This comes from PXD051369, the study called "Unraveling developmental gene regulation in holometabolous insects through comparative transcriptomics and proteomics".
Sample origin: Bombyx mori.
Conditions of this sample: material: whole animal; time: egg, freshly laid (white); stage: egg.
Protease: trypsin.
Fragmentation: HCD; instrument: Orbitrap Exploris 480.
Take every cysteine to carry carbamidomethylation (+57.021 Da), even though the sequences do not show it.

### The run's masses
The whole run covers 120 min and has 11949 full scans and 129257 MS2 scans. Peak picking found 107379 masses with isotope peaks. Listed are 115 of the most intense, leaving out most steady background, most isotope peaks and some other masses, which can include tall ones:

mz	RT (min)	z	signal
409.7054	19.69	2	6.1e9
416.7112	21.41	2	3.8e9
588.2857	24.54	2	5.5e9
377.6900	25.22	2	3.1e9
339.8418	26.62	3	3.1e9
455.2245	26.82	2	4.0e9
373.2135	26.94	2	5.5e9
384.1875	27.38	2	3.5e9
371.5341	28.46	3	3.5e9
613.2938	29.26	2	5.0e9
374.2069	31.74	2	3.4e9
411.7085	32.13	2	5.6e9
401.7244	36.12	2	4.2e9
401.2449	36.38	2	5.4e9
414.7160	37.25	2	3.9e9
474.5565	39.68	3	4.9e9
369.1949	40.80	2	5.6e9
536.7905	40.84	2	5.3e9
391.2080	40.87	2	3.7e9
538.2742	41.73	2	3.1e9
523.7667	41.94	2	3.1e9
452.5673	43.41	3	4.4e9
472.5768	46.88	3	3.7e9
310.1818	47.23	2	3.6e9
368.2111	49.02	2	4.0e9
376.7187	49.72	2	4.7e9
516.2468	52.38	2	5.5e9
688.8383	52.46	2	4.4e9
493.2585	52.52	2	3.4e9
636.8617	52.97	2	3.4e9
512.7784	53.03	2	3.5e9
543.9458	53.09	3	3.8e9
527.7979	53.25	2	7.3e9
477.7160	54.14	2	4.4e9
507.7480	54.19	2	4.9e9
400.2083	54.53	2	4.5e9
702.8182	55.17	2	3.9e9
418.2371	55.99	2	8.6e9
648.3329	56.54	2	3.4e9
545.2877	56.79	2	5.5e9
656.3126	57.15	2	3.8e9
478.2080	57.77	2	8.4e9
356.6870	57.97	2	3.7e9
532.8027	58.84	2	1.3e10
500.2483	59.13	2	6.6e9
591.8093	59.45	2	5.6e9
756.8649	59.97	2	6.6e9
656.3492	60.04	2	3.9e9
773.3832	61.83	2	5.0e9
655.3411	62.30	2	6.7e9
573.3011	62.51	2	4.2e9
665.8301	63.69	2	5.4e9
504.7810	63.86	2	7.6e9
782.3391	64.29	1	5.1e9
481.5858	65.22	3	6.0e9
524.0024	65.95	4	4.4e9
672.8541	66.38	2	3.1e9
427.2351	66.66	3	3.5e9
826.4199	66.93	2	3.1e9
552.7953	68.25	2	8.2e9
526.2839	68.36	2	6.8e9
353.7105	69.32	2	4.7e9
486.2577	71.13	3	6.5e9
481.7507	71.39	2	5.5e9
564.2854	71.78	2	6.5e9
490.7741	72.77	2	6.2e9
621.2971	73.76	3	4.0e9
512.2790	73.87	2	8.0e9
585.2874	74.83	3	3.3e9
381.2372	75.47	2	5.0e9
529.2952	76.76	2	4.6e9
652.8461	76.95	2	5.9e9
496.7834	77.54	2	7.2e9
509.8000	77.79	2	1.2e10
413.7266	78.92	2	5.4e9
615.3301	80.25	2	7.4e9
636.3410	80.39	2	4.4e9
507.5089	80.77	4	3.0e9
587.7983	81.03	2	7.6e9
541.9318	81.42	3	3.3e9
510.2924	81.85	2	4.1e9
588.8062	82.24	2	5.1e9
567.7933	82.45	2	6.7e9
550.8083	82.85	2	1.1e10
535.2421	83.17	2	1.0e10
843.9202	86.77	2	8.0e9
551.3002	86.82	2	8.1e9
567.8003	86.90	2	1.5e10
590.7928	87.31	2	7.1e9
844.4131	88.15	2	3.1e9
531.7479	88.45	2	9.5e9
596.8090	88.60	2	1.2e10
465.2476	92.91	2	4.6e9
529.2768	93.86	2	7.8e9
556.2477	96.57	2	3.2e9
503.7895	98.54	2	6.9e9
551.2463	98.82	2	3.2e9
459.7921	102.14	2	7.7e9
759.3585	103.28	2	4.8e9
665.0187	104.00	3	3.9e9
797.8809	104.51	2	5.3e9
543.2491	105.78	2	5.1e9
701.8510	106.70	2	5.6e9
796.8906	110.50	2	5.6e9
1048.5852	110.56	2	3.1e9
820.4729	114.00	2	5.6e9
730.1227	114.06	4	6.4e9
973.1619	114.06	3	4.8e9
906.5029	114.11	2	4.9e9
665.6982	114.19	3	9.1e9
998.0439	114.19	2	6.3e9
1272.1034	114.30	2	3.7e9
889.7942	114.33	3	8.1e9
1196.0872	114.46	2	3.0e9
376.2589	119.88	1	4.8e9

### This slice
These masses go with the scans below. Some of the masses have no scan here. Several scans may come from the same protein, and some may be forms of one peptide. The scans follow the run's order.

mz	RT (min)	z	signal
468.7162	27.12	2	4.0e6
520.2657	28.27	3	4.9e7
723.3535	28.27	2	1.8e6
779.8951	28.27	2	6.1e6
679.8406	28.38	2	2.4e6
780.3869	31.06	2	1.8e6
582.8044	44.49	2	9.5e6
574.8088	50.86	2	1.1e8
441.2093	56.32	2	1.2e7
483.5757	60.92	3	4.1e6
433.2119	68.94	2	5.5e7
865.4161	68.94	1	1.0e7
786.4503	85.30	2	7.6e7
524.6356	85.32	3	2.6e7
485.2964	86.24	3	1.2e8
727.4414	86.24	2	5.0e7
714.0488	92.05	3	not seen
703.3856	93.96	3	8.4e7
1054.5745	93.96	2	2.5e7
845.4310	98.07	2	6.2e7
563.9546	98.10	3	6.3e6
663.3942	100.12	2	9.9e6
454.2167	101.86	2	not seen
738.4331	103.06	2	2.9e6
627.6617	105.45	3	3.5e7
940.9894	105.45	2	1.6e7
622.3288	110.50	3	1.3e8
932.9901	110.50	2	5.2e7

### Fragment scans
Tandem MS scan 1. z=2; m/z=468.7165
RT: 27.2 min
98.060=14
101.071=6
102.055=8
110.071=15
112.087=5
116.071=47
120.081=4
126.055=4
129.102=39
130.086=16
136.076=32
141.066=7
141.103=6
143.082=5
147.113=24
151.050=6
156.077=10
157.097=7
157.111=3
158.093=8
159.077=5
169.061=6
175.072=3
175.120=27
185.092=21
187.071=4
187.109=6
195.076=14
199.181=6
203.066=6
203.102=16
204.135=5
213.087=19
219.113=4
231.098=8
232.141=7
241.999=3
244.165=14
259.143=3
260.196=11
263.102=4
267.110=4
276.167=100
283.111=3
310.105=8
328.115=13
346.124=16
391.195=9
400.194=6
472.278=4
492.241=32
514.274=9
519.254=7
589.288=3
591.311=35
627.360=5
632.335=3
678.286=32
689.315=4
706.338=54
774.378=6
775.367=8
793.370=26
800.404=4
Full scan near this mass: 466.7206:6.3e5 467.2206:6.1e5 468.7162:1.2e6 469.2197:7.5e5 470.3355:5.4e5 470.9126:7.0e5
Peak annotations: y_1 +R (175.120); y_2 +T (276.167); y_3 +D (391.195); y_4 +T (492.241); y_5 +V (591.311); y_6 +D (706.338); y_7 +S (793.370); b_2 +(+42.01)-TS (231.098); b_3 +D (346.124); y_1-NH3 (158.093); y_2-NH3 (259.143); y_6-NH3 (689.315); y_7-H2O (775.367); b_2-H2O (213.087); b_3-H2O (328.115); a_1 (116.071); a_2 (203.102); internal-SD-CO (175.072); internal-SD (203.066); imm(R-NH3) (112.087)
Peptide call: (+42.01)-TSDVTDTR [85%]
Protein: RNA helicase (A0A8R2LZM7)

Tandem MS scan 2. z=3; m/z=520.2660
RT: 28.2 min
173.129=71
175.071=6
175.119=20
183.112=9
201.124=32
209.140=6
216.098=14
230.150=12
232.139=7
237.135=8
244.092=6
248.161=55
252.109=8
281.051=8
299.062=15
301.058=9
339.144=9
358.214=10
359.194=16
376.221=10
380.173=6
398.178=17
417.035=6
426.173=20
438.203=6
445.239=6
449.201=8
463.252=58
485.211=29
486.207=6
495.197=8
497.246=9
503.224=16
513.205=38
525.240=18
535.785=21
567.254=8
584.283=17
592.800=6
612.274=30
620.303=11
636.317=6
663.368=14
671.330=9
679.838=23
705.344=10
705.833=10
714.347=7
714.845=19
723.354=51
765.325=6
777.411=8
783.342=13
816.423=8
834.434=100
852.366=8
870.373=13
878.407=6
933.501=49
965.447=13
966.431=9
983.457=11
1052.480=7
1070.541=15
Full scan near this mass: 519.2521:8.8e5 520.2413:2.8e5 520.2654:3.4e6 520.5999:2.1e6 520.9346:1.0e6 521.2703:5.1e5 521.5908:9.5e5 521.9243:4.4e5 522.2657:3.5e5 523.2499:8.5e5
Peak annotations: y_2 +TK (248.161); y_3 +Q (376.221); y_4 +S (463.252); y_6 +SI (663.368); y_7 +N (777.411); y_8 +G (834.434); y_9 +V (933.501); y_10^2+ +H (535.785); y_11^2+ +N (592.800); y_12^2+ +S (636.317); y_13^2+ +S (679.838); y_14^2+ +S (723.354); b_2 +IS (201.124); b_10 (983.457); y_2-H2O (230.150); y_3-NH3 (359.194); y_4-H2O (445.239); y_8-H2O (816.423); y_13-NH3^2+ (671.330); y_14-H2O^2+ (714.347); y_14-NH3^2+ (714.845); b_2-H2O (183.112); b_9-H2O (878.407); b_10-H2O (965.447); b_10-NH3 (966.431); a_2 (173.129); internal-SS (175.071); internal-HV-CO (209.140); internal-SQ (216.098); internal-HV (237.135); internal-NH (252.109); internal-SNH (339.144); internal-SSNH (426.173)
Peptide call: ISSSNHVGNSISQTK [99%]
Protein: RNA helicase (A0A8R2LZM7)

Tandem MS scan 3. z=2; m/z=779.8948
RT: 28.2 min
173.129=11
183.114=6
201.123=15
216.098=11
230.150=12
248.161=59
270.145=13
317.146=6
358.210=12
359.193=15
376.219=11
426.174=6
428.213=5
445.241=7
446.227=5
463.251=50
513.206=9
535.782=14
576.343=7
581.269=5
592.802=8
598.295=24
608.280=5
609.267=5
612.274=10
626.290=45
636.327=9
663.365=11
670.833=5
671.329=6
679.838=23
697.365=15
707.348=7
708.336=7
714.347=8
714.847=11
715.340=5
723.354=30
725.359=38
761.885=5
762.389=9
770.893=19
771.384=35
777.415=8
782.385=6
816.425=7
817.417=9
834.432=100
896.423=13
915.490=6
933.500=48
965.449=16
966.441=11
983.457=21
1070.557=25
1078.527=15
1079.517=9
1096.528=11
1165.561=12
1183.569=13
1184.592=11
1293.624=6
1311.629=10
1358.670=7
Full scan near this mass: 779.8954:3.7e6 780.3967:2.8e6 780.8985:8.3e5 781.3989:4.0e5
Same neutral mass as scan 2, in a different charge state and at about the same time. Recurring here: that scan's y_7, y_8, y_9, y_10^2+, y_11^2+, y_12^2+, y_13^2+ and y_14^2+.
Peak annotations: y_2 +TK (248.161); y_3 +Q (376.219); y_4 +S (463.251); y_6 +SI (663.365); y_7 +N (777.415); y_8 +G (834.432); y_9 +V (933.500); y_10 +H (1070.557); y_10^2+ (535.782); y_11 +N (1184.592); y_11^2+ (592.802); y_12^2+ +S (636.327); y_13 +S (1358.670); y_13^2+ (679.838); y_14^2+ +S (723.354); b_2 +IS (201.123); b_6 (626.290); b_7 +V (725.359); b_8 +G (782.385); b_9 +N (896.423); b_10 +S (983.457); b_11 +I (1096.528); b_12 +S (1183.569); b_13 +Q (1311.629); y_2-H2O (230.150); y_3-H2O (358.210); y_3-NH3 (359.193); y_4-H2O (445.241); y_4-NH3 (446.227); y_8-H2O (816.425); y_9-H2O (915.490); y_13-H2O^2+ (670.833); y_13-NH3^2+ (671.329); y_14-H2O^2+ (714.347); y_14-NH3^2+ (714.847); b_2-H2O (183.114); b_3-H2O (270.145); b_6-H2O (608.280); b_6-NH3 (609.267); b_7-H2O (707.348); b_7-NH3 (708.336); b_10-H2O (965.449); b_11-H2O (1078.527); b_11-NH3 (1079.517); b_12-H2O (1165.561); b_13-H2O (1293.624); a_2 (173.129); a_6 (598.295); a_7 (697.365); parent-H2O^2+ (770.893); parent-NH3^2+ (771.384); internal-SQ (216.098); internal-SQT (317.146); internal-SSNH (426.174)
Peptide call: ISSSNHVGNSISQTK [99%]
Protein: RNA helicase (A0A8R2LZM7)

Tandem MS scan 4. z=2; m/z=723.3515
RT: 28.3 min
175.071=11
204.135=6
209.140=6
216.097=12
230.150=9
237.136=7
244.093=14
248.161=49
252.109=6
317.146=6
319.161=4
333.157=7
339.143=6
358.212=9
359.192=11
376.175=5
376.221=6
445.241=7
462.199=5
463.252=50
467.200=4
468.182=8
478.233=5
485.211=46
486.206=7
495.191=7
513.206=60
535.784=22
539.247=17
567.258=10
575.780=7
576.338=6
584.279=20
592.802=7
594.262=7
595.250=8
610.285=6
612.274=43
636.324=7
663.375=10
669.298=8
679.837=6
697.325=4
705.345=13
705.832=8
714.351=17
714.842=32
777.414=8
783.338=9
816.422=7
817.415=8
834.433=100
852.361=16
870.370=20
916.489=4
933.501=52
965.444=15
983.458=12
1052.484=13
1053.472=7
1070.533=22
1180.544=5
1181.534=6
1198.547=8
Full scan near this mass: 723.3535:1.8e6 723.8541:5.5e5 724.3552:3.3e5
Against scan 3, this peptide measures about 113.09 Da lighter. The two peak together, so the shorter may have broken off the longer in the ion source. The peaks in common include that scan's y_4, y_7, y_8, y_9, y_10^2+, y_11^2+, y_12^2+ and y_13^2+. Moved by the same mass: that scan's b_6 to 513.206 (b_5 here), b_7 to 612.274 (b_6 here), b_8 to 669.298 (b_7 here), b_9 to 783.338 (b_8 here), b_10 to 870.370 (b_9 here).
Peak annotations: y_2 +TK (248.161); y_3 +Q (376.221); y_4 +S (463.252); y_5 +I (576.338); y_7 +NS (777.414); y_8 +G (834.433); y_9 +V (933.501); y_10^2+ +H (535.784); y_11^2+ +N (592.802); y_12^2+ +S (636.324); y_13^2+ +S (679.837); b_2 +SS (175.071); b_5 +SNH (513.206); b_6 +V (612.274); b_7 +G (669.298); b_8 +N (783.338); b_9 +S (870.370); b_10 +I (983.458); b_12 +SQ (1198.547); y_2-H2O (230.150); y_3-H2O (358.212); y_3-NH3 (359.192); y_4-H2O (445.241); y_8-H2O (816.422); b_3-H2O (244.093); b_5-H2O (495.191); b_6-H2O (594.262); b_6-NH3 (595.250); b_9-H2O (852.361); b_10-H2O (965.444); b_11-H2O (1052.484); b_12-H2O (1180.544); a_5 (485.211); a_6 (584.279); parent-H2O^2+ (714.351); parent-NH3^2+ (714.842); internal-HV-CO (209.140); internal-SQ (216.097); internal-HV (237.136); internal-NH (252.109); internal-SQT (317.146); internal-SNH (339.143)
Peptide call: SSSNHVGNSISQTK [99%]
Protein: RNA helicase (A0A8R2LZM7)

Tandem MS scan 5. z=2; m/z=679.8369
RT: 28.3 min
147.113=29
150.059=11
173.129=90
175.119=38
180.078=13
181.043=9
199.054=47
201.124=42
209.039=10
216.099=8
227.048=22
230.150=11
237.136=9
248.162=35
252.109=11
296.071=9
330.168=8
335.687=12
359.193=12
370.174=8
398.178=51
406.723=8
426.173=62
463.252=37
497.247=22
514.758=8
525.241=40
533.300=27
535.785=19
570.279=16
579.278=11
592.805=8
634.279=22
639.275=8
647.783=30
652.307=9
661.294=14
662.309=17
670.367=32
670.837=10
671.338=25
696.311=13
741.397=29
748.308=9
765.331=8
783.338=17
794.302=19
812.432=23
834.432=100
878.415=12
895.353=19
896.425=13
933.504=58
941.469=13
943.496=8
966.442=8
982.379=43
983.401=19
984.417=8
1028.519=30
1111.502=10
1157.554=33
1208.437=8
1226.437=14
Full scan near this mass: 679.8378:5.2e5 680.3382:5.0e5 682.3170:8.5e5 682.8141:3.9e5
Compared with scan 4, this peptide measures about 87.03 Da lighter. Shared peaks include that scan's y_2, y_4, y_8, y_9, y_10^2+ and y_11^2+. Moved by the same mass: that scan's b_5 to 426.173 (b_4 here), b_6 to 525.241 (b_5 here), b_8 to 696.311 (b_7 here), b_9 to 783.338 (b_8 here), b_10 to 896.425 (b_9 here).
Peak annotations: y_1 +K (147.113); y_2 +T (248.162); y_4 +SQ (463.252); y_8 (834.432); y_9 +V (933.504); y_10^2+ +H (535.785); y_11^2+ +N (592.805); b_4 (426.173); b_5 +V (525.241); b_7 +GN (696.311); b_8 +S (783.338); b_9 +I (896.425); b_11 +SQ (1111.502); y_2-H2O (230.150); y_3-NH3 (359.193); b_8-H2O (765.331); b_9-H2O (878.415); a_4 (398.178); a_5 (497.247); parent-H2O^2+ (670.837)
Peptide call: SSNHVGNSISQTK [99%]
Protein: RNA helicase (A0A8R2LZM7)

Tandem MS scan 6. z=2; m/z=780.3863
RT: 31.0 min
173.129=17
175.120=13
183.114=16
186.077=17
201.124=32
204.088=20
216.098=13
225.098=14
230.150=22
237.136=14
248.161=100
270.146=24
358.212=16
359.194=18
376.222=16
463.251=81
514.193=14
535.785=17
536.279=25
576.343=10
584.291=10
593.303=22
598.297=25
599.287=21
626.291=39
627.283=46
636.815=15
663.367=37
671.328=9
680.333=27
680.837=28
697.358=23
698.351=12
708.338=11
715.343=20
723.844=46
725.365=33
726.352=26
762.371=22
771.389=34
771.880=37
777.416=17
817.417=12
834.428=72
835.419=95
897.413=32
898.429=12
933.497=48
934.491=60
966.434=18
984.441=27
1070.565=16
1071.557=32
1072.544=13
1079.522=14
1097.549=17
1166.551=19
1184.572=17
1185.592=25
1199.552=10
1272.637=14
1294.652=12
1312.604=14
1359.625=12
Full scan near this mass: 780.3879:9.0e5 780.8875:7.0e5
Against scan 2, the neutral mass is about 0.98 Da heavier. Shared peaks include scan 2's b_2, y_2, y_3, y_4 and y_6. Shifted by that mass, divided by the ion's charge: that scan's b_10 to 984.441, y_8 to 835.419, y_9 to 934.491, y_10^2+ to 536.279, y_11^2+ to 593.303.
Peak annotations: y_2 +TK (248.161); y_3 +Q (376.222); y_4 +S (463.251); y_5 +I (576.343); y_6 +S (663.367); y_8 +GN(+0.98) (835.419); y_9 +V (934.491); y_10 +H (1071.557); y_10^2+ (536.279); y_11 +N (1185.592); y_11^2+ (593.303); y_12 +S (1272.637); y_12^2+ (636.815); y_13^2+ +S (680.333); y_14^2+ +S (723.844); b_2 +IS (201.124); b_6 (626.291); b_7 +V (725.365); b_9 +GN(+0.98) (897.413); b_10 +S (984.441); b_11 +I (1097.549); b_12 +S (1184.572); b_13 +Q (1312.604); y_2-H2O (230.150); y_3-H2O (358.212); y_3-NH3 (359.194); y_8-H2O (817.417); y_11-H2O^2+ (584.291); y_13-H2O^2+ (671.328); y_14-NH3^2+ (715.343); b_2-H2O (183.114); b_3-H2O (270.146); b_7-NH3 (708.338); b_10-H2O (966.434); b_11-H2O (1079.522); b_12-H2O (1166.551); a_2 (173.129); a_6 (598.297); parent-H2O^2+ (771.389); parent-NH3^2+ (771.880); internal-SQ (216.098); internal-HV (237.136); y_13^2+ M+1 (680.837)
Peptide call: ISSSNHVGN(+0.98)SISQTK [80%]; ISSSN(+0.98)HVGNSISQTK [15%]
Same sequence; the site is what is uncertain.
Protein: RNA helicase (A0A8R2LZM7)

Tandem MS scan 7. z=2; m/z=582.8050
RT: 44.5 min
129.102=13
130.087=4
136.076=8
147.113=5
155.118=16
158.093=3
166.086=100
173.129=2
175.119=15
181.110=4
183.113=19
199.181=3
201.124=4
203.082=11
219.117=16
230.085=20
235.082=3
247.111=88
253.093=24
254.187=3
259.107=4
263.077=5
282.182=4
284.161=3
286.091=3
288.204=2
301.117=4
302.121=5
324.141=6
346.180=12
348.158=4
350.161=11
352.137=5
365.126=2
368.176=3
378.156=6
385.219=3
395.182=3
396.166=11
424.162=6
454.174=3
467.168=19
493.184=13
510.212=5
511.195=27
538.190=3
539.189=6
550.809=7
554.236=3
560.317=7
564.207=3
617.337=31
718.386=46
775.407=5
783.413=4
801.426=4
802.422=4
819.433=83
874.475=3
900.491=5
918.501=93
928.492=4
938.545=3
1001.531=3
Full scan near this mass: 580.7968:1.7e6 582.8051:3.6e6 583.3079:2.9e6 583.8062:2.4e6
Peak annotations: y_1 +R (175.119); y_2 +L (288.204); y_5 +GTN (560.317); y_6 +G (617.337); y_7 +T (718.386); y_8 +T (819.433); y_9 +V (918.501); b_2 +VM(+15.99) (247.111); b_3 +V (346.180); y_1-NH3 (158.093); y_3-NH3 (385.219); y_8-H2O (801.426); y_9-H2O (900.491); b_2-CH4SO (183.113); b_3-CH4SO (282.182); a_2 (219.117); parent-CH4SO^2+ (550.809); internal-VT-CO (173.129); internal-VT (201.124); internal-M(+15.99)VT (348.158)
Peptide call: VM(+15.99)VTTGGTNLR [99%]
Protein: RNA helicase (A0A8R2LZM7)

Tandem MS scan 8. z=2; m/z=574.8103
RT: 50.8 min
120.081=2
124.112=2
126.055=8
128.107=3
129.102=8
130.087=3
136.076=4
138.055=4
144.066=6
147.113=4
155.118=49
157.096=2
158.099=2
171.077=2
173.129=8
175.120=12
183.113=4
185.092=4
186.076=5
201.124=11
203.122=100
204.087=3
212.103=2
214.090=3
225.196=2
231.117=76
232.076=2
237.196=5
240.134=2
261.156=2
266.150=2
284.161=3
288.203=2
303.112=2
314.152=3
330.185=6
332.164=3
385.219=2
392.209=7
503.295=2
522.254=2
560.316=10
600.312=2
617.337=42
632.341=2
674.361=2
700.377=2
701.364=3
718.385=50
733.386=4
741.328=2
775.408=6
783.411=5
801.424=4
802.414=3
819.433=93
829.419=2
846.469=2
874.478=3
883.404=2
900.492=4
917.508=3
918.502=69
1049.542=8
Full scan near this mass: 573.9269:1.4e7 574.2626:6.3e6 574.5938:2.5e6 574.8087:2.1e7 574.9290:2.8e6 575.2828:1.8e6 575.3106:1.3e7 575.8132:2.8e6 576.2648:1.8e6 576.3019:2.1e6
Compared with scan 7, the neutral mass is about 15.99 Da lighter. Recurring here: that scan's y_1, y_2, y_5, y_6, y_7, y_8 and y_9. Moved by the same mass: that scan's b_2 to 231.117, b_3 to 330.185.
Peak annotations: y_1 +R (175.120); y_2 +L (288.203); y_4 +TN (503.295); y_5 +G (560.316); y_6 +G (617.337); y_7 +T (718.385); y_8 +T (819.433); y_9 +V (918.502); y_10 +M (1049.542); b_2 +VM (231.117); b_3 +V (330.185); y_3-NH3 (385.219); y_6-NH3 (600.312); y_7-H2O (700.377); y_7-NH3 (701.364); y_8-H2O (801.424); y_8-NH3 (802.414); y_9-H2O (900.492); a_2 (203.122); internal-VT-CO (173.129); internal-VT-H2O (183.113); internal-VT (201.124); internal-MVT-H2O (314.152); internal-MVT (332.164)
Peptide call: VMVTTGGTNLR [99%]
Protein: RNA helicase (A0A8R2LZM7)

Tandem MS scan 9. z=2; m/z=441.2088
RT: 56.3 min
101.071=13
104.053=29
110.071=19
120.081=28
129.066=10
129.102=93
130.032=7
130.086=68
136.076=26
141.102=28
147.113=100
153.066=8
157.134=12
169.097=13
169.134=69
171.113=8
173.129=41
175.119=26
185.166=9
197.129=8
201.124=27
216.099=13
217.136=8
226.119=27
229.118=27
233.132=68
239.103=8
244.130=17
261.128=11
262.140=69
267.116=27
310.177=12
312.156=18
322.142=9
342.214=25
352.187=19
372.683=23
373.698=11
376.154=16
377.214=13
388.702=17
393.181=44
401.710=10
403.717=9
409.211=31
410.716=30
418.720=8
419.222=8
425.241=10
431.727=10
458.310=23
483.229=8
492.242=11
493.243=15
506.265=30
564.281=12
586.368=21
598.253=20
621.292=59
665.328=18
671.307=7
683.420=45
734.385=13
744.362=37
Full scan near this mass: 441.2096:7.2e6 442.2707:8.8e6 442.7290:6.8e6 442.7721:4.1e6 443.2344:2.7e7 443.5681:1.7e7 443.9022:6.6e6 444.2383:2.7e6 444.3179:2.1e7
Peak annotations: y_1 +K (147.113); y_2 +D (262.140); y_3 +M (393.181); y_4 +L (506.265); y_5 +D (621.292); b_2 +M(+15.99)I (261.128); b_3 +D (376.154); y_1-H2O (129.102); y_1-NH3 (130.086); y_2-H2O (244.130); b_2-CH4SO (197.129); b_3-CH4SO (312.156); b_4-CH4SO (425.241); b_6-CH4SO (671.307); a_2 (233.132); parent-CH4SO^2+ (409.211); imm(M) (104.053)
Peptide call: M(+15.99)IDLMDK [99%]
Protein: RNA helicase (A0A8R2LZM7)

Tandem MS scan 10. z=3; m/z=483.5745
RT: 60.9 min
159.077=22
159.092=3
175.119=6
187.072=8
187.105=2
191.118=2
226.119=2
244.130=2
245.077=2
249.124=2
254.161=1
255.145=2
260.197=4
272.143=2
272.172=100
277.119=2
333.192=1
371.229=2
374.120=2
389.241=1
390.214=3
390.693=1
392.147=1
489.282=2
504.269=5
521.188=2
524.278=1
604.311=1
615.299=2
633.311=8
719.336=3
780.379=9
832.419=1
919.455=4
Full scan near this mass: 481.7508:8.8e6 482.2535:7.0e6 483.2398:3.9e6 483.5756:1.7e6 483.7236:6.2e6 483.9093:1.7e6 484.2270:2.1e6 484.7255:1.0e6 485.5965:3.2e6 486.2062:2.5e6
Peak annotations: y_2 +WK (333.192); y_3 +G (390.214); y_4 +V (489.282); y_5 +D (604.311); y_6 +D (719.336); y_7 +I (832.419); y_8 +S (919.455); y_9^2+ +K (524.278); b_2 +GE (187.072); a_2 (159.077); imm(W) (159.092)
Peptide call: GEVDKSIDDVGWK via the M+1 peak [99%]
Protein: RNA helicase (A0A8R2LZM7)

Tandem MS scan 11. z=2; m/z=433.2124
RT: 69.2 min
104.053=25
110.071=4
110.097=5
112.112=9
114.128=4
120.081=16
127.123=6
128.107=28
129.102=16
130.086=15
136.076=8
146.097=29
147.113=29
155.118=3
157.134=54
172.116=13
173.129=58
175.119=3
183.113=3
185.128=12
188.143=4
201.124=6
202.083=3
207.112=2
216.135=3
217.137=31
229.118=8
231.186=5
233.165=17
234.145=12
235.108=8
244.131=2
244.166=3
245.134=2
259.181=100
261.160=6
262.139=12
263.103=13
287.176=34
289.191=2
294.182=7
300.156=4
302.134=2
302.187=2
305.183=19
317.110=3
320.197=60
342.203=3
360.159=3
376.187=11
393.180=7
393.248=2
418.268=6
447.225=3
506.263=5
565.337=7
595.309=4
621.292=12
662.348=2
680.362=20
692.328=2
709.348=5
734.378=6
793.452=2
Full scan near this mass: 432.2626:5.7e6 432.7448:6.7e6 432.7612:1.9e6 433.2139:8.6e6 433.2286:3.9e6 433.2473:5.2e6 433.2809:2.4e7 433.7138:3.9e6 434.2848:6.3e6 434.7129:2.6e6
Compared with scan 9, the neutral mass is about 15.99 Da lighter. Shared peaks include scan 9's y_1, y_2, y_3, y_4 and y_5. Moved by the same mass: that scan's b_2 to 245.134, b_3 to 360.159.
Peak annotations: y_1 +K (147.113); y_2 +D (262.139); y_3 +M (393.180); y_4 +L (506.263); y_5 +D (621.292); y_6 +I (734.378); b_2 +MI (245.134); b_3 +D (360.159); y_1-H2O (129.102); y_1-NH3 (130.086); y_2-H2O (244.131); a_2 (217.137); imm(M) (104.053)
Peptide call: MIDLMDK [99%]
Protein: RNA helicase (A0A8R2LZM7)
Probable co-eluting peptide: ALDFIASK (2+, m/z 432.74): b_2 (185.128); y_2 (234.145); b_3 (300.156); y_3 (305.183); y_4 (418.268); b_4 (447.225); y_5 (565.337); y_6 (680.362)

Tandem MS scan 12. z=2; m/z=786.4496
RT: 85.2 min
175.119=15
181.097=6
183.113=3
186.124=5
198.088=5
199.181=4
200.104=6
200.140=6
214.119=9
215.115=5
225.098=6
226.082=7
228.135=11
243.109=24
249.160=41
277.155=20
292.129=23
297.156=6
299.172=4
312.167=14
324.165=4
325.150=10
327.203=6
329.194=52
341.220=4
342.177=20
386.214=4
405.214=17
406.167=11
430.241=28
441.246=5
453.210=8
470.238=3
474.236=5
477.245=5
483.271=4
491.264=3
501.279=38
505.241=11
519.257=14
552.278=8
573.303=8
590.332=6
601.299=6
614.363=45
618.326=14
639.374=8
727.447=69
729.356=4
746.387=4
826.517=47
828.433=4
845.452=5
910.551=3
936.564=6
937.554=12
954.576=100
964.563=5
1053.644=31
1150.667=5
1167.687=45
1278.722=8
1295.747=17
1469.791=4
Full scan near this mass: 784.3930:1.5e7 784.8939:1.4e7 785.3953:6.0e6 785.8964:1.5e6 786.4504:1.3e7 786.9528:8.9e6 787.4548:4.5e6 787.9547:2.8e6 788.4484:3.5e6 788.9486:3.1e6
Peak annotations: y_1 +R (175.119); y_3 +PG (329.194); y_4 +T (430.241); y_5 +A (501.279); y_6 +I (614.363); y_7 +I (727.447); y_8 +V (826.517); y_9 +Q (954.576); y_10 +V (1053.644); y_11 +N (1167.687); y_12 +Q (1295.747); b_2 +IY (277.155); b_3 +Q (405.214); b_4 +N (519.257); b_5 +V (618.326); b_6 +Q (746.387); b_7 +V (845.452); y_2-NH3 (215.115); y_3-NH3 (312.167); y_5-H2O (483.271); y_9-H2O (936.564); y_9-NH3 (937.554); y_11-NH3 (1150.667); y_12-NH3 (1278.722); y_12-H2O^2+ (639.374); b_5-NH3 (601.299); b_6-NH3 (729.356); b_7-NH3 (828.433); a_2 (249.160); a_4 (491.264); a_5 (590.332); internal-NV-CO (186.124); internal-VQ-CO (200.140); internal-NV (214.119); internal-VQ (228.135); internal-QN (243.109); internal-YQ (292.129); internal-VQV (327.203); internal-QVI (341.220); internal-QNV (342.177); internal-NVQV (441.246); internal-QNVQ (470.238); internal-YQNV (505.241)
Peptide call: IYQNVQVIIATPGR [99%]
Protein: RNA helicase (A0A8R2LZM7)

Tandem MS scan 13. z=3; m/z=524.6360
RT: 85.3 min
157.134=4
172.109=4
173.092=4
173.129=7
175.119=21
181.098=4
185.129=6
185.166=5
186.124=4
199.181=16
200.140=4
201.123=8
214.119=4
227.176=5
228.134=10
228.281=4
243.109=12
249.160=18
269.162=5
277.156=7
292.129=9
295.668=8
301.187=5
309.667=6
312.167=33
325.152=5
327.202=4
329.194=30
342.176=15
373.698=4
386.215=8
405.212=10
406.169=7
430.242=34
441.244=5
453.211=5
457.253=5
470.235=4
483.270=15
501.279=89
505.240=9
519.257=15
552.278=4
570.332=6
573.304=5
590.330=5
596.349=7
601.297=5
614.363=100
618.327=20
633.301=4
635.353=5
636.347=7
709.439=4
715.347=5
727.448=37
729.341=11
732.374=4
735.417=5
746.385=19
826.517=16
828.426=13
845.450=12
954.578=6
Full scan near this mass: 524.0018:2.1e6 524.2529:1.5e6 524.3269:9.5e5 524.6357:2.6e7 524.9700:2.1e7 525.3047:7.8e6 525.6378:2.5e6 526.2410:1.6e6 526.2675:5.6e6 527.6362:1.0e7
Same neutral mass as scan 12, at another charge and at about the same time. Recurring here: scan 12's y_1, y_3, y_4, y_5, y_6, y_7, y_8 and y_9.
Peak annotations: y_1 +R (175.119); y_3 +PG (329.194); y_4 +T (430.242); y_5 +A (501.279); y_6 +I (614.363); y_7 +I (727.448); y_8 +V (826.517); y_9 +Q (954.578); b_2 +IY (277.156); b_3 +Q (405.212); b_4 +N (519.257); b_5 +V (618.327); b_6 +Q (746.385); b_7 +V (845.450); y_3-NH3 (312.167); y_5-H2O (483.270); y_6-H2O (596.349); y_7-H2O (709.439); b_5-NH3 (601.297); b_7-NH3 (828.426); a_2 (249.160); a_5 (590.330); internal-IA-CO (157.134); internal-AT (173.092); internal-IA (185.129); internal-NV-CO (186.124); internal-II-CO (199.181); internal-VQ-CO (200.140); internal-NV (214.119); internal-II (227.176); internal-VQ (228.134); internal-QN (243.109); internal-YQ (292.129); internal-VQV (327.202); internal-QNV (342.176); internal-NVQV (441.244); internal-QNVQ (470.235); internal-YQNV (505.240)
Peptide call: IYQNVQVIIATPGR [99%]
Protein: RNA helicase (A0A8R2LZM7)

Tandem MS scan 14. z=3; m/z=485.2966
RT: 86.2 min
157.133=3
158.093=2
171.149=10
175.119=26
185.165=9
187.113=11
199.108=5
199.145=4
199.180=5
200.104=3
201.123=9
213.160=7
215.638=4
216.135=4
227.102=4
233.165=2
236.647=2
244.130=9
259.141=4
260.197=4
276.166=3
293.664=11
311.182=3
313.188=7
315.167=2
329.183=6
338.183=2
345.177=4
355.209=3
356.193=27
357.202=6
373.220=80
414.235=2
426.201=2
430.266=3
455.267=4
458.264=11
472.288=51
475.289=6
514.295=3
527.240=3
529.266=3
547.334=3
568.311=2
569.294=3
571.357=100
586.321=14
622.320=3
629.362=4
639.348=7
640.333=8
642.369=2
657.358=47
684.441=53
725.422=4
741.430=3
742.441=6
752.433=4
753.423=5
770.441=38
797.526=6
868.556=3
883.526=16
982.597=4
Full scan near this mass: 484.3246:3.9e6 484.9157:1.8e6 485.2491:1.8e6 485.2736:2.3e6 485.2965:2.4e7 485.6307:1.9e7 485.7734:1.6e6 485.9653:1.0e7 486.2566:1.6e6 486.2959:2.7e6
Peak annotations: y_1 +R (175.119); y_2 +T (276.166); y_3 +P (373.220); y_3^2+ (187.113); y_4 +V (472.288); y_4^2+ (236.647); y_5 +V (571.357); y_6 +I (684.441); y_7 +L (797.526); y_8 +A (868.556); b_2 +KD (244.130); b_3 +T (345.177); b_4 +I (458.264); b_5 +Q (586.321); b_5^2+ (293.664); b_6 +A (657.358); b_6^2+ (329.183); b_7 +L (770.441); b_8 +I (883.526); b_9 +V (982.597); y_1-NH3 (158.093); y_2-NH3 (259.141); y_3-H2O (355.209); y_3-NH3 (356.193); b_2-NH3 (227.102); b_5-H2O (568.311); b_5-NH3 (569.294); b_6-H2O (639.348); b_6-NH3 (640.333); b_7-H2O (752.433); a_2 (216.135); a_4 (430.266); a_6 (629.362); a_7 (742.441); internal-VV-CO (171.149); internal-IV-CO (185.165); internal-PT (199.108); internal-VV (199.145); internal-QA (200.104); internal-IV (213.160); internal-IQA (313.188); internal-TIQA (414.235)
Peptide call: KDTIQALIVVPTR [99%]
Protein: RNA helicase (A0A8R2LZM7)

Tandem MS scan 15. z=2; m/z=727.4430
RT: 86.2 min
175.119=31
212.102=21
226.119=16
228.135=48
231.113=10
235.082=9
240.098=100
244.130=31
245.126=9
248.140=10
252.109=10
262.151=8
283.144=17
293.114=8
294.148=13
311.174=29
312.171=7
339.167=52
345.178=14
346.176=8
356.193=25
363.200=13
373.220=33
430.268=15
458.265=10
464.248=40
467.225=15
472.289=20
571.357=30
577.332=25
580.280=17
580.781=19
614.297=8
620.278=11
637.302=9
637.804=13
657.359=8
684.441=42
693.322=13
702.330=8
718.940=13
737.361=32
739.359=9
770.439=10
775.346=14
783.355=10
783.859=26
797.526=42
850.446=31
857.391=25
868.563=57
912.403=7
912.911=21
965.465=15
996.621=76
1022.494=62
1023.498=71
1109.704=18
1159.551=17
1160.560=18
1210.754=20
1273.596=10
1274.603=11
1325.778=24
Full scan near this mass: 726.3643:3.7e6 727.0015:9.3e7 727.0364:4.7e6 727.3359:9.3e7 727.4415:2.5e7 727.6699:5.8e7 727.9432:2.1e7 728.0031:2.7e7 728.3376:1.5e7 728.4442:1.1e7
The same neutral mass as scan 14, at another charge and at about the same time. Shared peaks include that scan's b_7, y_1, y_3, y_4, y_5, y_6, y_7 and y_8.
Peak annotations: y_1 +R (175.119); y_3 +PT (373.220); y_4 +V (472.289); y_5 +V (571.357); y_6 +I (684.441); y_7 +L (797.526); y_8 +A (868.563); y_9 +Q (996.621); y_10 +I (1109.704); y_11 +T (1210.754); y_12 +D (1325.778); b_2 +KD (244.130); b_3 +T (345.178); b_4 +I (458.265); b_6 +QA (657.359); b_7 +L (770.439); y_3-NH3 (356.193); b_2-H2O (226.119); a_4 (430.268)
Peptide call: KDTIQALIVVPTR [99%]
Protein: RNA helicase (A0A8R2LZM7)

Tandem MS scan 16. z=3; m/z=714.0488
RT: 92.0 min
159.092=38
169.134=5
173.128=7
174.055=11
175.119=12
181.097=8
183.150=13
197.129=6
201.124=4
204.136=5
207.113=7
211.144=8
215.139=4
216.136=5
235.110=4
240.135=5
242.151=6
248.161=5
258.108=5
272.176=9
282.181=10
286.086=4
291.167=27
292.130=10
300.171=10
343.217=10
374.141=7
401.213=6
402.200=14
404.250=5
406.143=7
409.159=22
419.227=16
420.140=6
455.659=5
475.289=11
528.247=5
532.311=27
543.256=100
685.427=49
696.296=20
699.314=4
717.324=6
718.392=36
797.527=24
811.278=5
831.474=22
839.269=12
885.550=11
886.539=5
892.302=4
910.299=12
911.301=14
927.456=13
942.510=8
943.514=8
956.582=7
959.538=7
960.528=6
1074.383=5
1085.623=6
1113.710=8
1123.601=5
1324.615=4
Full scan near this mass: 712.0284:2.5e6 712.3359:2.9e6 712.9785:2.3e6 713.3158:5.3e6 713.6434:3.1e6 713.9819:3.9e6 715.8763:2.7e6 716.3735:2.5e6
Peak annotations: y_2 +GK (204.136); y_3 +S (291.167); y_4 +L (404.250); y_5 +A (475.289); y_7 +PI (685.427); y_7^2+ (343.217); y_9 +SI (885.550); y_10 +A (956.582); y_11 +E (1085.623); b_6 (717.324); b_8 +PI (927.456); b_6-H2O (699.314); b_12-H2O (1324.615); internal-PIA (282.181); imm(W) (159.092)
Peptide call: GW(+31.99)EKPSPIQEASIPIALSGK [80%]
Protein: RNA helicase (A0A8R2LZM7), if the peptide is right

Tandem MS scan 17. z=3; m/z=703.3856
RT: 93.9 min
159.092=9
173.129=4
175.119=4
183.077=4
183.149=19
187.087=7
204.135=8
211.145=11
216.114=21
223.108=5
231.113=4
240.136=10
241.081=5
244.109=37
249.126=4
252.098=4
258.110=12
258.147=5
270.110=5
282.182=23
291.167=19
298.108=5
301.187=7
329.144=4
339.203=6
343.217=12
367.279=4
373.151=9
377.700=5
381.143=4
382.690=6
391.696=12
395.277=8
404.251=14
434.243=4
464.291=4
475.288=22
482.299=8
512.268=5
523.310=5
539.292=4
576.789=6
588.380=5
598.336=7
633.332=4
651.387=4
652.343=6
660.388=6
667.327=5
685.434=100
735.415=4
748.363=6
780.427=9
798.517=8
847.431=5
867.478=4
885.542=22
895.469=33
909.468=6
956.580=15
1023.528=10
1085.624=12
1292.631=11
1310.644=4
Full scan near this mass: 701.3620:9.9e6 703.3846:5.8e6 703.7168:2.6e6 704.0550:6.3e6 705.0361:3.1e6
Peak annotations: y_2 +GK (204.135); y_3 +S (291.167); y_4 +L (404.251); y_5 +A (475.288); y_7^2+ +PI (343.217); y_8 +I (798.517); y_9 +S (885.542); y_10 +A (956.580); y_11 +E (1085.624); b_2 +GW (244.109); b_3 +E (373.151); b_7^2+ (391.696); b_8 +I (895.469); b_9 +Q (1023.528); b_9^2+ (512.268); b_10^2+ +E (576.789); b_12 +AS (1310.644); y_12-H2O^2+ (598.336); b_6-H2O (667.327); b_7-H2O^2+ (382.690); b_12-H2O (1292.631); a_2 (216.114); a_8 (867.478); internal-PI-CO (183.149); internal-PI (211.145); internal-EK-H2O (240.136); internal-QE (258.110); internal-EK (258.147); internal-PIA (282.182); internal-QEA (329.144); internal-PIQ (339.203); internal-PIALS (482.299); imm(W) (159.092)
Peptide call: GWEKPSPIQEASIPIALSGK [99%]
Protein: RNA helicase (A0A8R2LZM7)

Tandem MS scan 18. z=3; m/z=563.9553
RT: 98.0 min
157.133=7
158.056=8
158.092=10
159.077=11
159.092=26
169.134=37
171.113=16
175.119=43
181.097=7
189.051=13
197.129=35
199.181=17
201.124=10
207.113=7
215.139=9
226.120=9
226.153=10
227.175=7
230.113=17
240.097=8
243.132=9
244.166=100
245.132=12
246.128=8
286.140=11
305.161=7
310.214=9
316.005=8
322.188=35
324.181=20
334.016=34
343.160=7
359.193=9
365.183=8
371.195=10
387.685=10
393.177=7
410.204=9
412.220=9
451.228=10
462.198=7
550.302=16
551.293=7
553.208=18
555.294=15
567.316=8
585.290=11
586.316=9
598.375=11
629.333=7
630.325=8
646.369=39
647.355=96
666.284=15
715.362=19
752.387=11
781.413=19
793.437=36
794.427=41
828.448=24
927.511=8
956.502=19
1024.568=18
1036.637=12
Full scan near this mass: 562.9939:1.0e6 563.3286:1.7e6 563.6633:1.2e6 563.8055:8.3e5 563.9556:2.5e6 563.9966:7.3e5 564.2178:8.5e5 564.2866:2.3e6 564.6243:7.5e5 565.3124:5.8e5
Peak annotations: y_2 +PK (244.166); y_3 +D (359.193); y_5 +QV (586.316); y_6 +E (715.362); y_7 +L (828.448); y_8 +V (927.511); y_9 +P (1024.568); b_2 +TG (159.077); b_3 +A (230.113); b_4 +Y (393.177); b_5 +C (553.208); y_2-H2O (226.153); a_4 (365.183); internal-IPV (310.214); internal-QVD (343.160); internal-LEQ (371.195); internal-PVLEQ (567.316)
Peptide call: TGAYCIPVLEQVDPK [99%]
Protein: RNA helicase (A0A8R2LZM7)

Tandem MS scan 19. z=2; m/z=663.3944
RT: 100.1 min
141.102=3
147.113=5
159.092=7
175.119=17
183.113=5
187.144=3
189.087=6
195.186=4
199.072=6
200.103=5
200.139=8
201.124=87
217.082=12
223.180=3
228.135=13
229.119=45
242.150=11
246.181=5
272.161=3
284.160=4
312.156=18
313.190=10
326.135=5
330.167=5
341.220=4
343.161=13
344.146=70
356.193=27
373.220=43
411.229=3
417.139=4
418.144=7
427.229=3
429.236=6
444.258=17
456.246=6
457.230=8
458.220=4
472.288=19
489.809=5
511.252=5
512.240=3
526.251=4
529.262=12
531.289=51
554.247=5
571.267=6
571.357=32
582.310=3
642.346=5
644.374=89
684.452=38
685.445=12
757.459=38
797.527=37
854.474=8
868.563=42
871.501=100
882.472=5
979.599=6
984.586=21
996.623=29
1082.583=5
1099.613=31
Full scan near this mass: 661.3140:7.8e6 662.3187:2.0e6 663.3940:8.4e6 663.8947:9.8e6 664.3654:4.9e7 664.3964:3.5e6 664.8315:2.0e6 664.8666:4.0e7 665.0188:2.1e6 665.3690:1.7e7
Relative to scan 14, the neutral mass is about 128.09 Da lighter. Shared peaks include scan 14's y_1, y_3, y_4, y_5, y_7 and y_8. Moved by the same mass: scan 14's b_3 to 217.082 (b_2 here), b_4 to 330.167 (b_3 here), b_5 to 458.220 (b_4 here), b_6 to 529.262 (b_5 here), b_7 to 642.346 (b_6 here).
Peak annotations: y_1 +R (175.119); y_3 +PT (373.220); y_4 +V (472.288); y_5 +V (571.357); y_7 +LI (797.527); y_8 +A (868.563); y_9 +Q (996.623); b_2 +DT (217.082); b_3 +I (330.167); b_4 +Q (458.220); b_5 +A (529.262); b_6 +L (642.346); y_3-NH3 (356.193); y_9-NH3 (979.599); y_9-H2O^2+ (489.809); b_2-H2O (199.072); b_3-H2O (312.156); b_5-H2O (511.252); b_5-NH3 (512.240); a_2 (189.087); internal-IQA (313.190)
Peptide call: DTIQALIVVPTR [99%]
Protein: RNA helicase (A0A8R2LZM7)

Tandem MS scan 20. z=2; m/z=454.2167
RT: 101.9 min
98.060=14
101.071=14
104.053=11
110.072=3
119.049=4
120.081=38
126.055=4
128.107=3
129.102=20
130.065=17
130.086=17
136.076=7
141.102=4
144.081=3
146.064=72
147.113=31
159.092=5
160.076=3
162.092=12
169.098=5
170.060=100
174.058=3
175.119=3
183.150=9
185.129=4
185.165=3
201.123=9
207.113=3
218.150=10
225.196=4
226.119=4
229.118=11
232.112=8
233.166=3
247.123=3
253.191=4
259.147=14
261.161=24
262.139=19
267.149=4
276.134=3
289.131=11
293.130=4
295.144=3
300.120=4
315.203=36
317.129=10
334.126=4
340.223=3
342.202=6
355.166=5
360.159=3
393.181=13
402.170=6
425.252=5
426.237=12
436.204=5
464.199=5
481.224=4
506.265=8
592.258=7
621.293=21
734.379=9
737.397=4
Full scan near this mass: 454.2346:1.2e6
Compared with scan 9, the neutral mass is about 26.02 Da heavier. Recurring here: scan 9's y_1, y_2, y_3, y_4 and y_5. Shifted by that mass: that scan's b_3 to 402.170.
Peak annotations: y_1 +K (147.113); y_2 +D (262.139); y_3 +M (393.181); y_4 +L (506.265); y_5 +D (621.293); y_6 +I (734.379); b_1 +(+26.02)-M(+15.99) (174.058); b_3 +ID (402.170); y_1-H2O (129.102); y_1-NH3 (130.086); a_1 (146.064); a_2 (259.147); internal-IDL (342.202); internal-DLM (360.159); imm(M) (104.053)
Peptide call: (+26.02)-M(+15.99)IDLMDK [90%]
Protein: RNA helicase (A0A8R2LZM7)

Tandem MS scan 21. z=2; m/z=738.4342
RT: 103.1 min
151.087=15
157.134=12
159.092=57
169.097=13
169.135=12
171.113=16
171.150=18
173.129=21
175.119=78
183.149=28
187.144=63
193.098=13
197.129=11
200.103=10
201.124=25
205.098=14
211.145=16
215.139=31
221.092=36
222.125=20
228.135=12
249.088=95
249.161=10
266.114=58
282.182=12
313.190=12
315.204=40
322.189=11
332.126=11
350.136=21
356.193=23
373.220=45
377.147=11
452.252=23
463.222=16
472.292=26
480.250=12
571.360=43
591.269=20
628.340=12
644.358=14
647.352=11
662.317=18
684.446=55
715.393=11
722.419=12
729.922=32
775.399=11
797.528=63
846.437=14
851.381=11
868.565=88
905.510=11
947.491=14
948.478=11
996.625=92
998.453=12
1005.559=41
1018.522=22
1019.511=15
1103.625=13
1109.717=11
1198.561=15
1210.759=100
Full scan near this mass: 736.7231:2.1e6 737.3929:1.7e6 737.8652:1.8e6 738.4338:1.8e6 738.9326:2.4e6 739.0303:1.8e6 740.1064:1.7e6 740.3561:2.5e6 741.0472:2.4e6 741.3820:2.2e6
Compared with scan 15, the neutral mass is about 21.98 Da heavier. Recurring here: scan 15's y_4, y_5, y_6, y_7, y_8, y_9, y_10 and y_11. Shifted by that mass: scan 15's b_2 to 266.114, b_4 to 480.250.
Peak annotations: y_1 +R (175.119); y_3 +PT (373.220); y_4 +V (472.292); y_5 +V (571.360); y_6 +I (684.446); y_7 +L (797.528); y_8 +A (868.565); y_9 +Q (996.625); y_10 +I (1109.717); y_11 +T (1210.759); b_2 +KD(+21.98) (266.114); b_4 +TI (480.250); b_8 (905.510); y_3-NH3 (356.193); b_2-NH3 (249.088); b_3-NH3 (350.136); b_4-NH3 (463.222); b_5-NH3 (591.269); b_6-NH3 (662.317); b_7-NH3 (775.399); a_4 (452.252); parent-NH3^2+ (729.922); internal-VP-CO (169.135); internal-TI-CO (187.144); internal-VP (197.129); internal-QA (200.103); internal-TI (215.139); internal-IQA (313.190)
Peptide call: KDTIQALIVVPTR, carrying a sodium ion in place of a proton (+21.982 Da) at an undetermined site [90%]
Protein: RNA helicase (A0A8R2LZM7)

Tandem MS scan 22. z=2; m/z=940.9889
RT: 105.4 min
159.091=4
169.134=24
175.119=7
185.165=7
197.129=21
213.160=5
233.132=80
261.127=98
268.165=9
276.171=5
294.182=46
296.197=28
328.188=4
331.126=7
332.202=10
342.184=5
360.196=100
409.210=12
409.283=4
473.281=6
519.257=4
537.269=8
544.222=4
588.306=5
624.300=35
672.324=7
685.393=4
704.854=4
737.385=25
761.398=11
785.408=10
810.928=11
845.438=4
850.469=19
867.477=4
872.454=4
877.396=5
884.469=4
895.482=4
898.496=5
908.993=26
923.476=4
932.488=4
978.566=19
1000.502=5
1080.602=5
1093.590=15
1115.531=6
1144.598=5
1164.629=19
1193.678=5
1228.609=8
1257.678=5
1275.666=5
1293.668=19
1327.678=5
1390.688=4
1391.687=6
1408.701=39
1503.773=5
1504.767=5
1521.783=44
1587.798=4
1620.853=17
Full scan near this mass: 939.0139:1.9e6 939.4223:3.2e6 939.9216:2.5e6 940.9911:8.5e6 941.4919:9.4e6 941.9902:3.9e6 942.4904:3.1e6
Peak annotations: y_2 +FK (294.182); y_3 +D (409.210); y_4 +Q (537.269); y_5 +S (624.300); y_6 +L (737.385); y_7 +L (850.469); y_8 +K (978.566); y_9 +D (1093.590); y_10 +A (1164.629); y_11 +E (1293.668); y_12 +D (1408.701); y_12^2+ (704.854); y_13 +L (1521.783); y_13^2+ (761.398); y_14 +V (1620.853); y_14^2+ (810.928); y_15^2+ +L (867.477); b_2 +M(+15.99)L (261.127); b_3 +V (360.196); b_4 +L (473.281); b_5 +D (588.306); b_10 (1144.598); b_11 +L (1257.678); b_14 +SQD (1587.798); y_2-H2O (276.171); y_4-H2O (519.257); y_11-H2O (1275.666); y_12-H2O (1390.688); y_13-H2O (1503.773); y_13-NH3 (1504.767); b_2-CH4SO (197.129); b_3-CH4SO (296.197); b_3-H2O (342.184); b_4-CH4SO (409.283); b_10-CH4SO (1080.602); b_11-CH4SO (1193.678); b_12-NH3 (1327.678); a_2 (233.132); a_3 (332.202); parent-CH4SO^2+ (908.993); internal-LV-CO (185.165); internal-LV (213.160); internal-VLD (328.188); internal-SQD (331.126); y_12-H2O M+1 (1391.687)
Peptide call: M(+15.99)LVLDEADKLLSQDFK [99%]
Protein: RNA helicase (A0A8R2LZM7)

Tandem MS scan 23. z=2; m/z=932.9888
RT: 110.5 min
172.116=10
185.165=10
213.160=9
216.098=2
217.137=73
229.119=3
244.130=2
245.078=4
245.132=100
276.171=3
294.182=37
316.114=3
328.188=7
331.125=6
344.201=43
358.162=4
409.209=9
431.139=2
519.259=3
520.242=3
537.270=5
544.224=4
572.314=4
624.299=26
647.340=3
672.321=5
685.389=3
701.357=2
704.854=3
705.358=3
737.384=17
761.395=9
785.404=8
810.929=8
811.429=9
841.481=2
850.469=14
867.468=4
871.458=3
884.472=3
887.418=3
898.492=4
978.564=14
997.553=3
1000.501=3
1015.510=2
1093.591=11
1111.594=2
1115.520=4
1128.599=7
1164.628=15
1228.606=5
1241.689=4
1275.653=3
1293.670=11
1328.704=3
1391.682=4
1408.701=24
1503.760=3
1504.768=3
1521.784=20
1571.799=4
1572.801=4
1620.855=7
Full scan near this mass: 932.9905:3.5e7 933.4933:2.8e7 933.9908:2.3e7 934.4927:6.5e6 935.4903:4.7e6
Compared with scan 22, this peptide measures about 16.00 Da lighter. Recurring here: scan 22's y_11, y_12, y_12^2+, y_13, y_13^2+, y_14, y_14^2+ and y_15^2+. Shifted by that mass: that scan's b_2 to 245.132, b_3 to 344.201, b_5 to 572.314, b_10 to 1128.599, b_11 to 1241.689.
Peak annotations: y_2 +FK (294.182); y_3 +D (409.209); y_4 +Q (537.270); y_5 +S (624.299); y_6 +L (737.384); y_7 +L (850.469); y_8 +K (978.564); y_9 +D (1093.591); y_10 +A (1164.628); y_11 +E (1293.670); y_11^2+ (647.340); y_12 +D (1408.701); y_12^2+ (704.854); y_13 +L (1521.784); y_13^2+ (761.395); y_14 +V (1620.855); y_14^2+ (810.929); y_15^2+ +L (867.468); b_2 +ML (245.132); b_3 +V (344.201); b_5 +LD (572.314); b_6 +E (701.357); b_8 +AD (887.418); b_9 +K (1015.510); b_10 +L (1128.599); b_11 +L (1241.689); b_12 +S (1328.704); b_14 +QD (1571.799); y_2-H2O (276.171); y_4-H2O (519.259); y_4-NH3 (520.242); y_11-H2O (1275.653); y_12-NH3 (1391.682); y_13-H2O (1503.760); y_13-NH3 (1504.768); a_2 (217.137); internal-LV-CO (185.165); internal-LV (213.160); internal-SQ (216.098); internal-LD (229.119); internal-DK (244.130); internal-DE (245.078); internal-DEA (316.114); internal-VLD (328.188); internal-SQD (331.125); internal-LDE (358.162); internal-DEAD (431.139); y_12^2+ M+1 (705.358); y_14^2+ M+1 (811.429); b_14 M+1 (1572.801)
Peptide call: MLVLDEADKLLSQDFK [99%]
Protein: RNA helicase (A0A8R2LZM7)

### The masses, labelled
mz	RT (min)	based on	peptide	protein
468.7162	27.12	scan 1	(+42.01)-TSDVTDTR	RNA helicase (A0A8R2LZM7)
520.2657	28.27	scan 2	ISSSNHVGNSISQTK	RNA helicase (A0A8R2LZM7)
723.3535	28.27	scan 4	SSSNHVGNSISQTK	RNA helicase (A0A8R2LZM7)
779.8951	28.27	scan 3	ISSSNHVGNSISQTK	RNA helicase (A0A8R2LZM7)
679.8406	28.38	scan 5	SSNHVGNSISQTK	RNA helicase (A0A8R2LZM7)
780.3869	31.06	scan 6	ISSSNHVGN(+0.98)SISQTK (site uncertain)	RNA helicase (A0A8R2LZM7)
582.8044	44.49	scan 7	VM(+15.99)VTTGGTNLR	RNA helicase (A0A8R2LZM7)
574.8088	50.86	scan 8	VMVTTGGTNLR	RNA helicase (A0A8R2LZM7)
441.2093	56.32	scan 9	M(+15.99)IDLMDK	RNA helicase (A0A8R2LZM7)
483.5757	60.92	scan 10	GEVDKSIDDVGWK via the M+1 peak	RNA helicase (A0A8R2LZM7)
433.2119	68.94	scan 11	MIDLMDK	RNA helicase (A0A8R2LZM7)
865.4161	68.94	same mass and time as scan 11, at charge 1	MIDLMDK	RNA helicase (A0A8R2LZM7)
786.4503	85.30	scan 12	IYQNVQVIIATPGR	RNA helicase (A0A8R2LZM7)
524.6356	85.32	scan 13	IYQNVQVIIATPGR	RNA helicase (A0A8R2LZM7)
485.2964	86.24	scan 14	KDTIQALIVVPTR	RNA helicase (A0A8R2LZM7)
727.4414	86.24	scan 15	KDTIQALIVVPTR	RNA helicase (A0A8R2LZM7)
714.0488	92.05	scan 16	GW(+31.99)EKPSPIQEASIPIALSGK (uncertain)	RNA helicase (A0A8R2LZM7), if the peptide is right
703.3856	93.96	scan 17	GWEKPSPIQEASIPIALSGK	RNA helicase (A0A8R2LZM7)
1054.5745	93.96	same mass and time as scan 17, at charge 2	GWEKPSPIQEASIPIALSGK	RNA helicase (A0A8R2LZM7)
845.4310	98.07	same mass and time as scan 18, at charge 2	TGAYCIPVLEQVDPK	RNA helicase (A0A8R2LZM7)
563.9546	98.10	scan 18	TGAYCIPVLEQVDPK	RNA helicase (A0A8R2LZM7)
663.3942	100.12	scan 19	DTIQALIVVPTR	RNA helicase (A0A8R2LZM7)
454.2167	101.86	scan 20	(+26.02)-M(+15.99)IDLMDK	RNA helicase (A0A8R2LZM7)
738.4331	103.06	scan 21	KDTIQALIVVPTR plus a sodium ion in place of a proton (+21.982 Da), site not determined	RNA helicase (A0A8R2LZM7)
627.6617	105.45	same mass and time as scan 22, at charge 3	M(+15.99)LVLDEADKLLSQDFK	RNA helicase (A0A8R2LZM7)
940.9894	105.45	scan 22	M(+15.99)LVLDEADKLLSQDFK	RNA helicase (A0A8R2LZM7)
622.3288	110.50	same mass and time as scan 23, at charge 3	MLVLDEADKLLSQDFK	RNA helicase (A0A8R2LZM7)
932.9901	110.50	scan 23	MLVLDEADKLLSQDFK	RNA helicase (A0A8R2LZM7)

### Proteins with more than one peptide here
- Scans 1, 2, 3, 4, 5, 6, 7, 8, 9, 10, 11, 12, 13, 14, 15, 17, 18, 19, 20, 21, 22 and 23: 13 peptides of RNA helicase (A0A8R2LZM7). These scans cover residues 7-34, 48-55, 76-95, 108-135, 156-166, 172-192 and 202-217 of its 441 residues. Scan 16 may belong here too.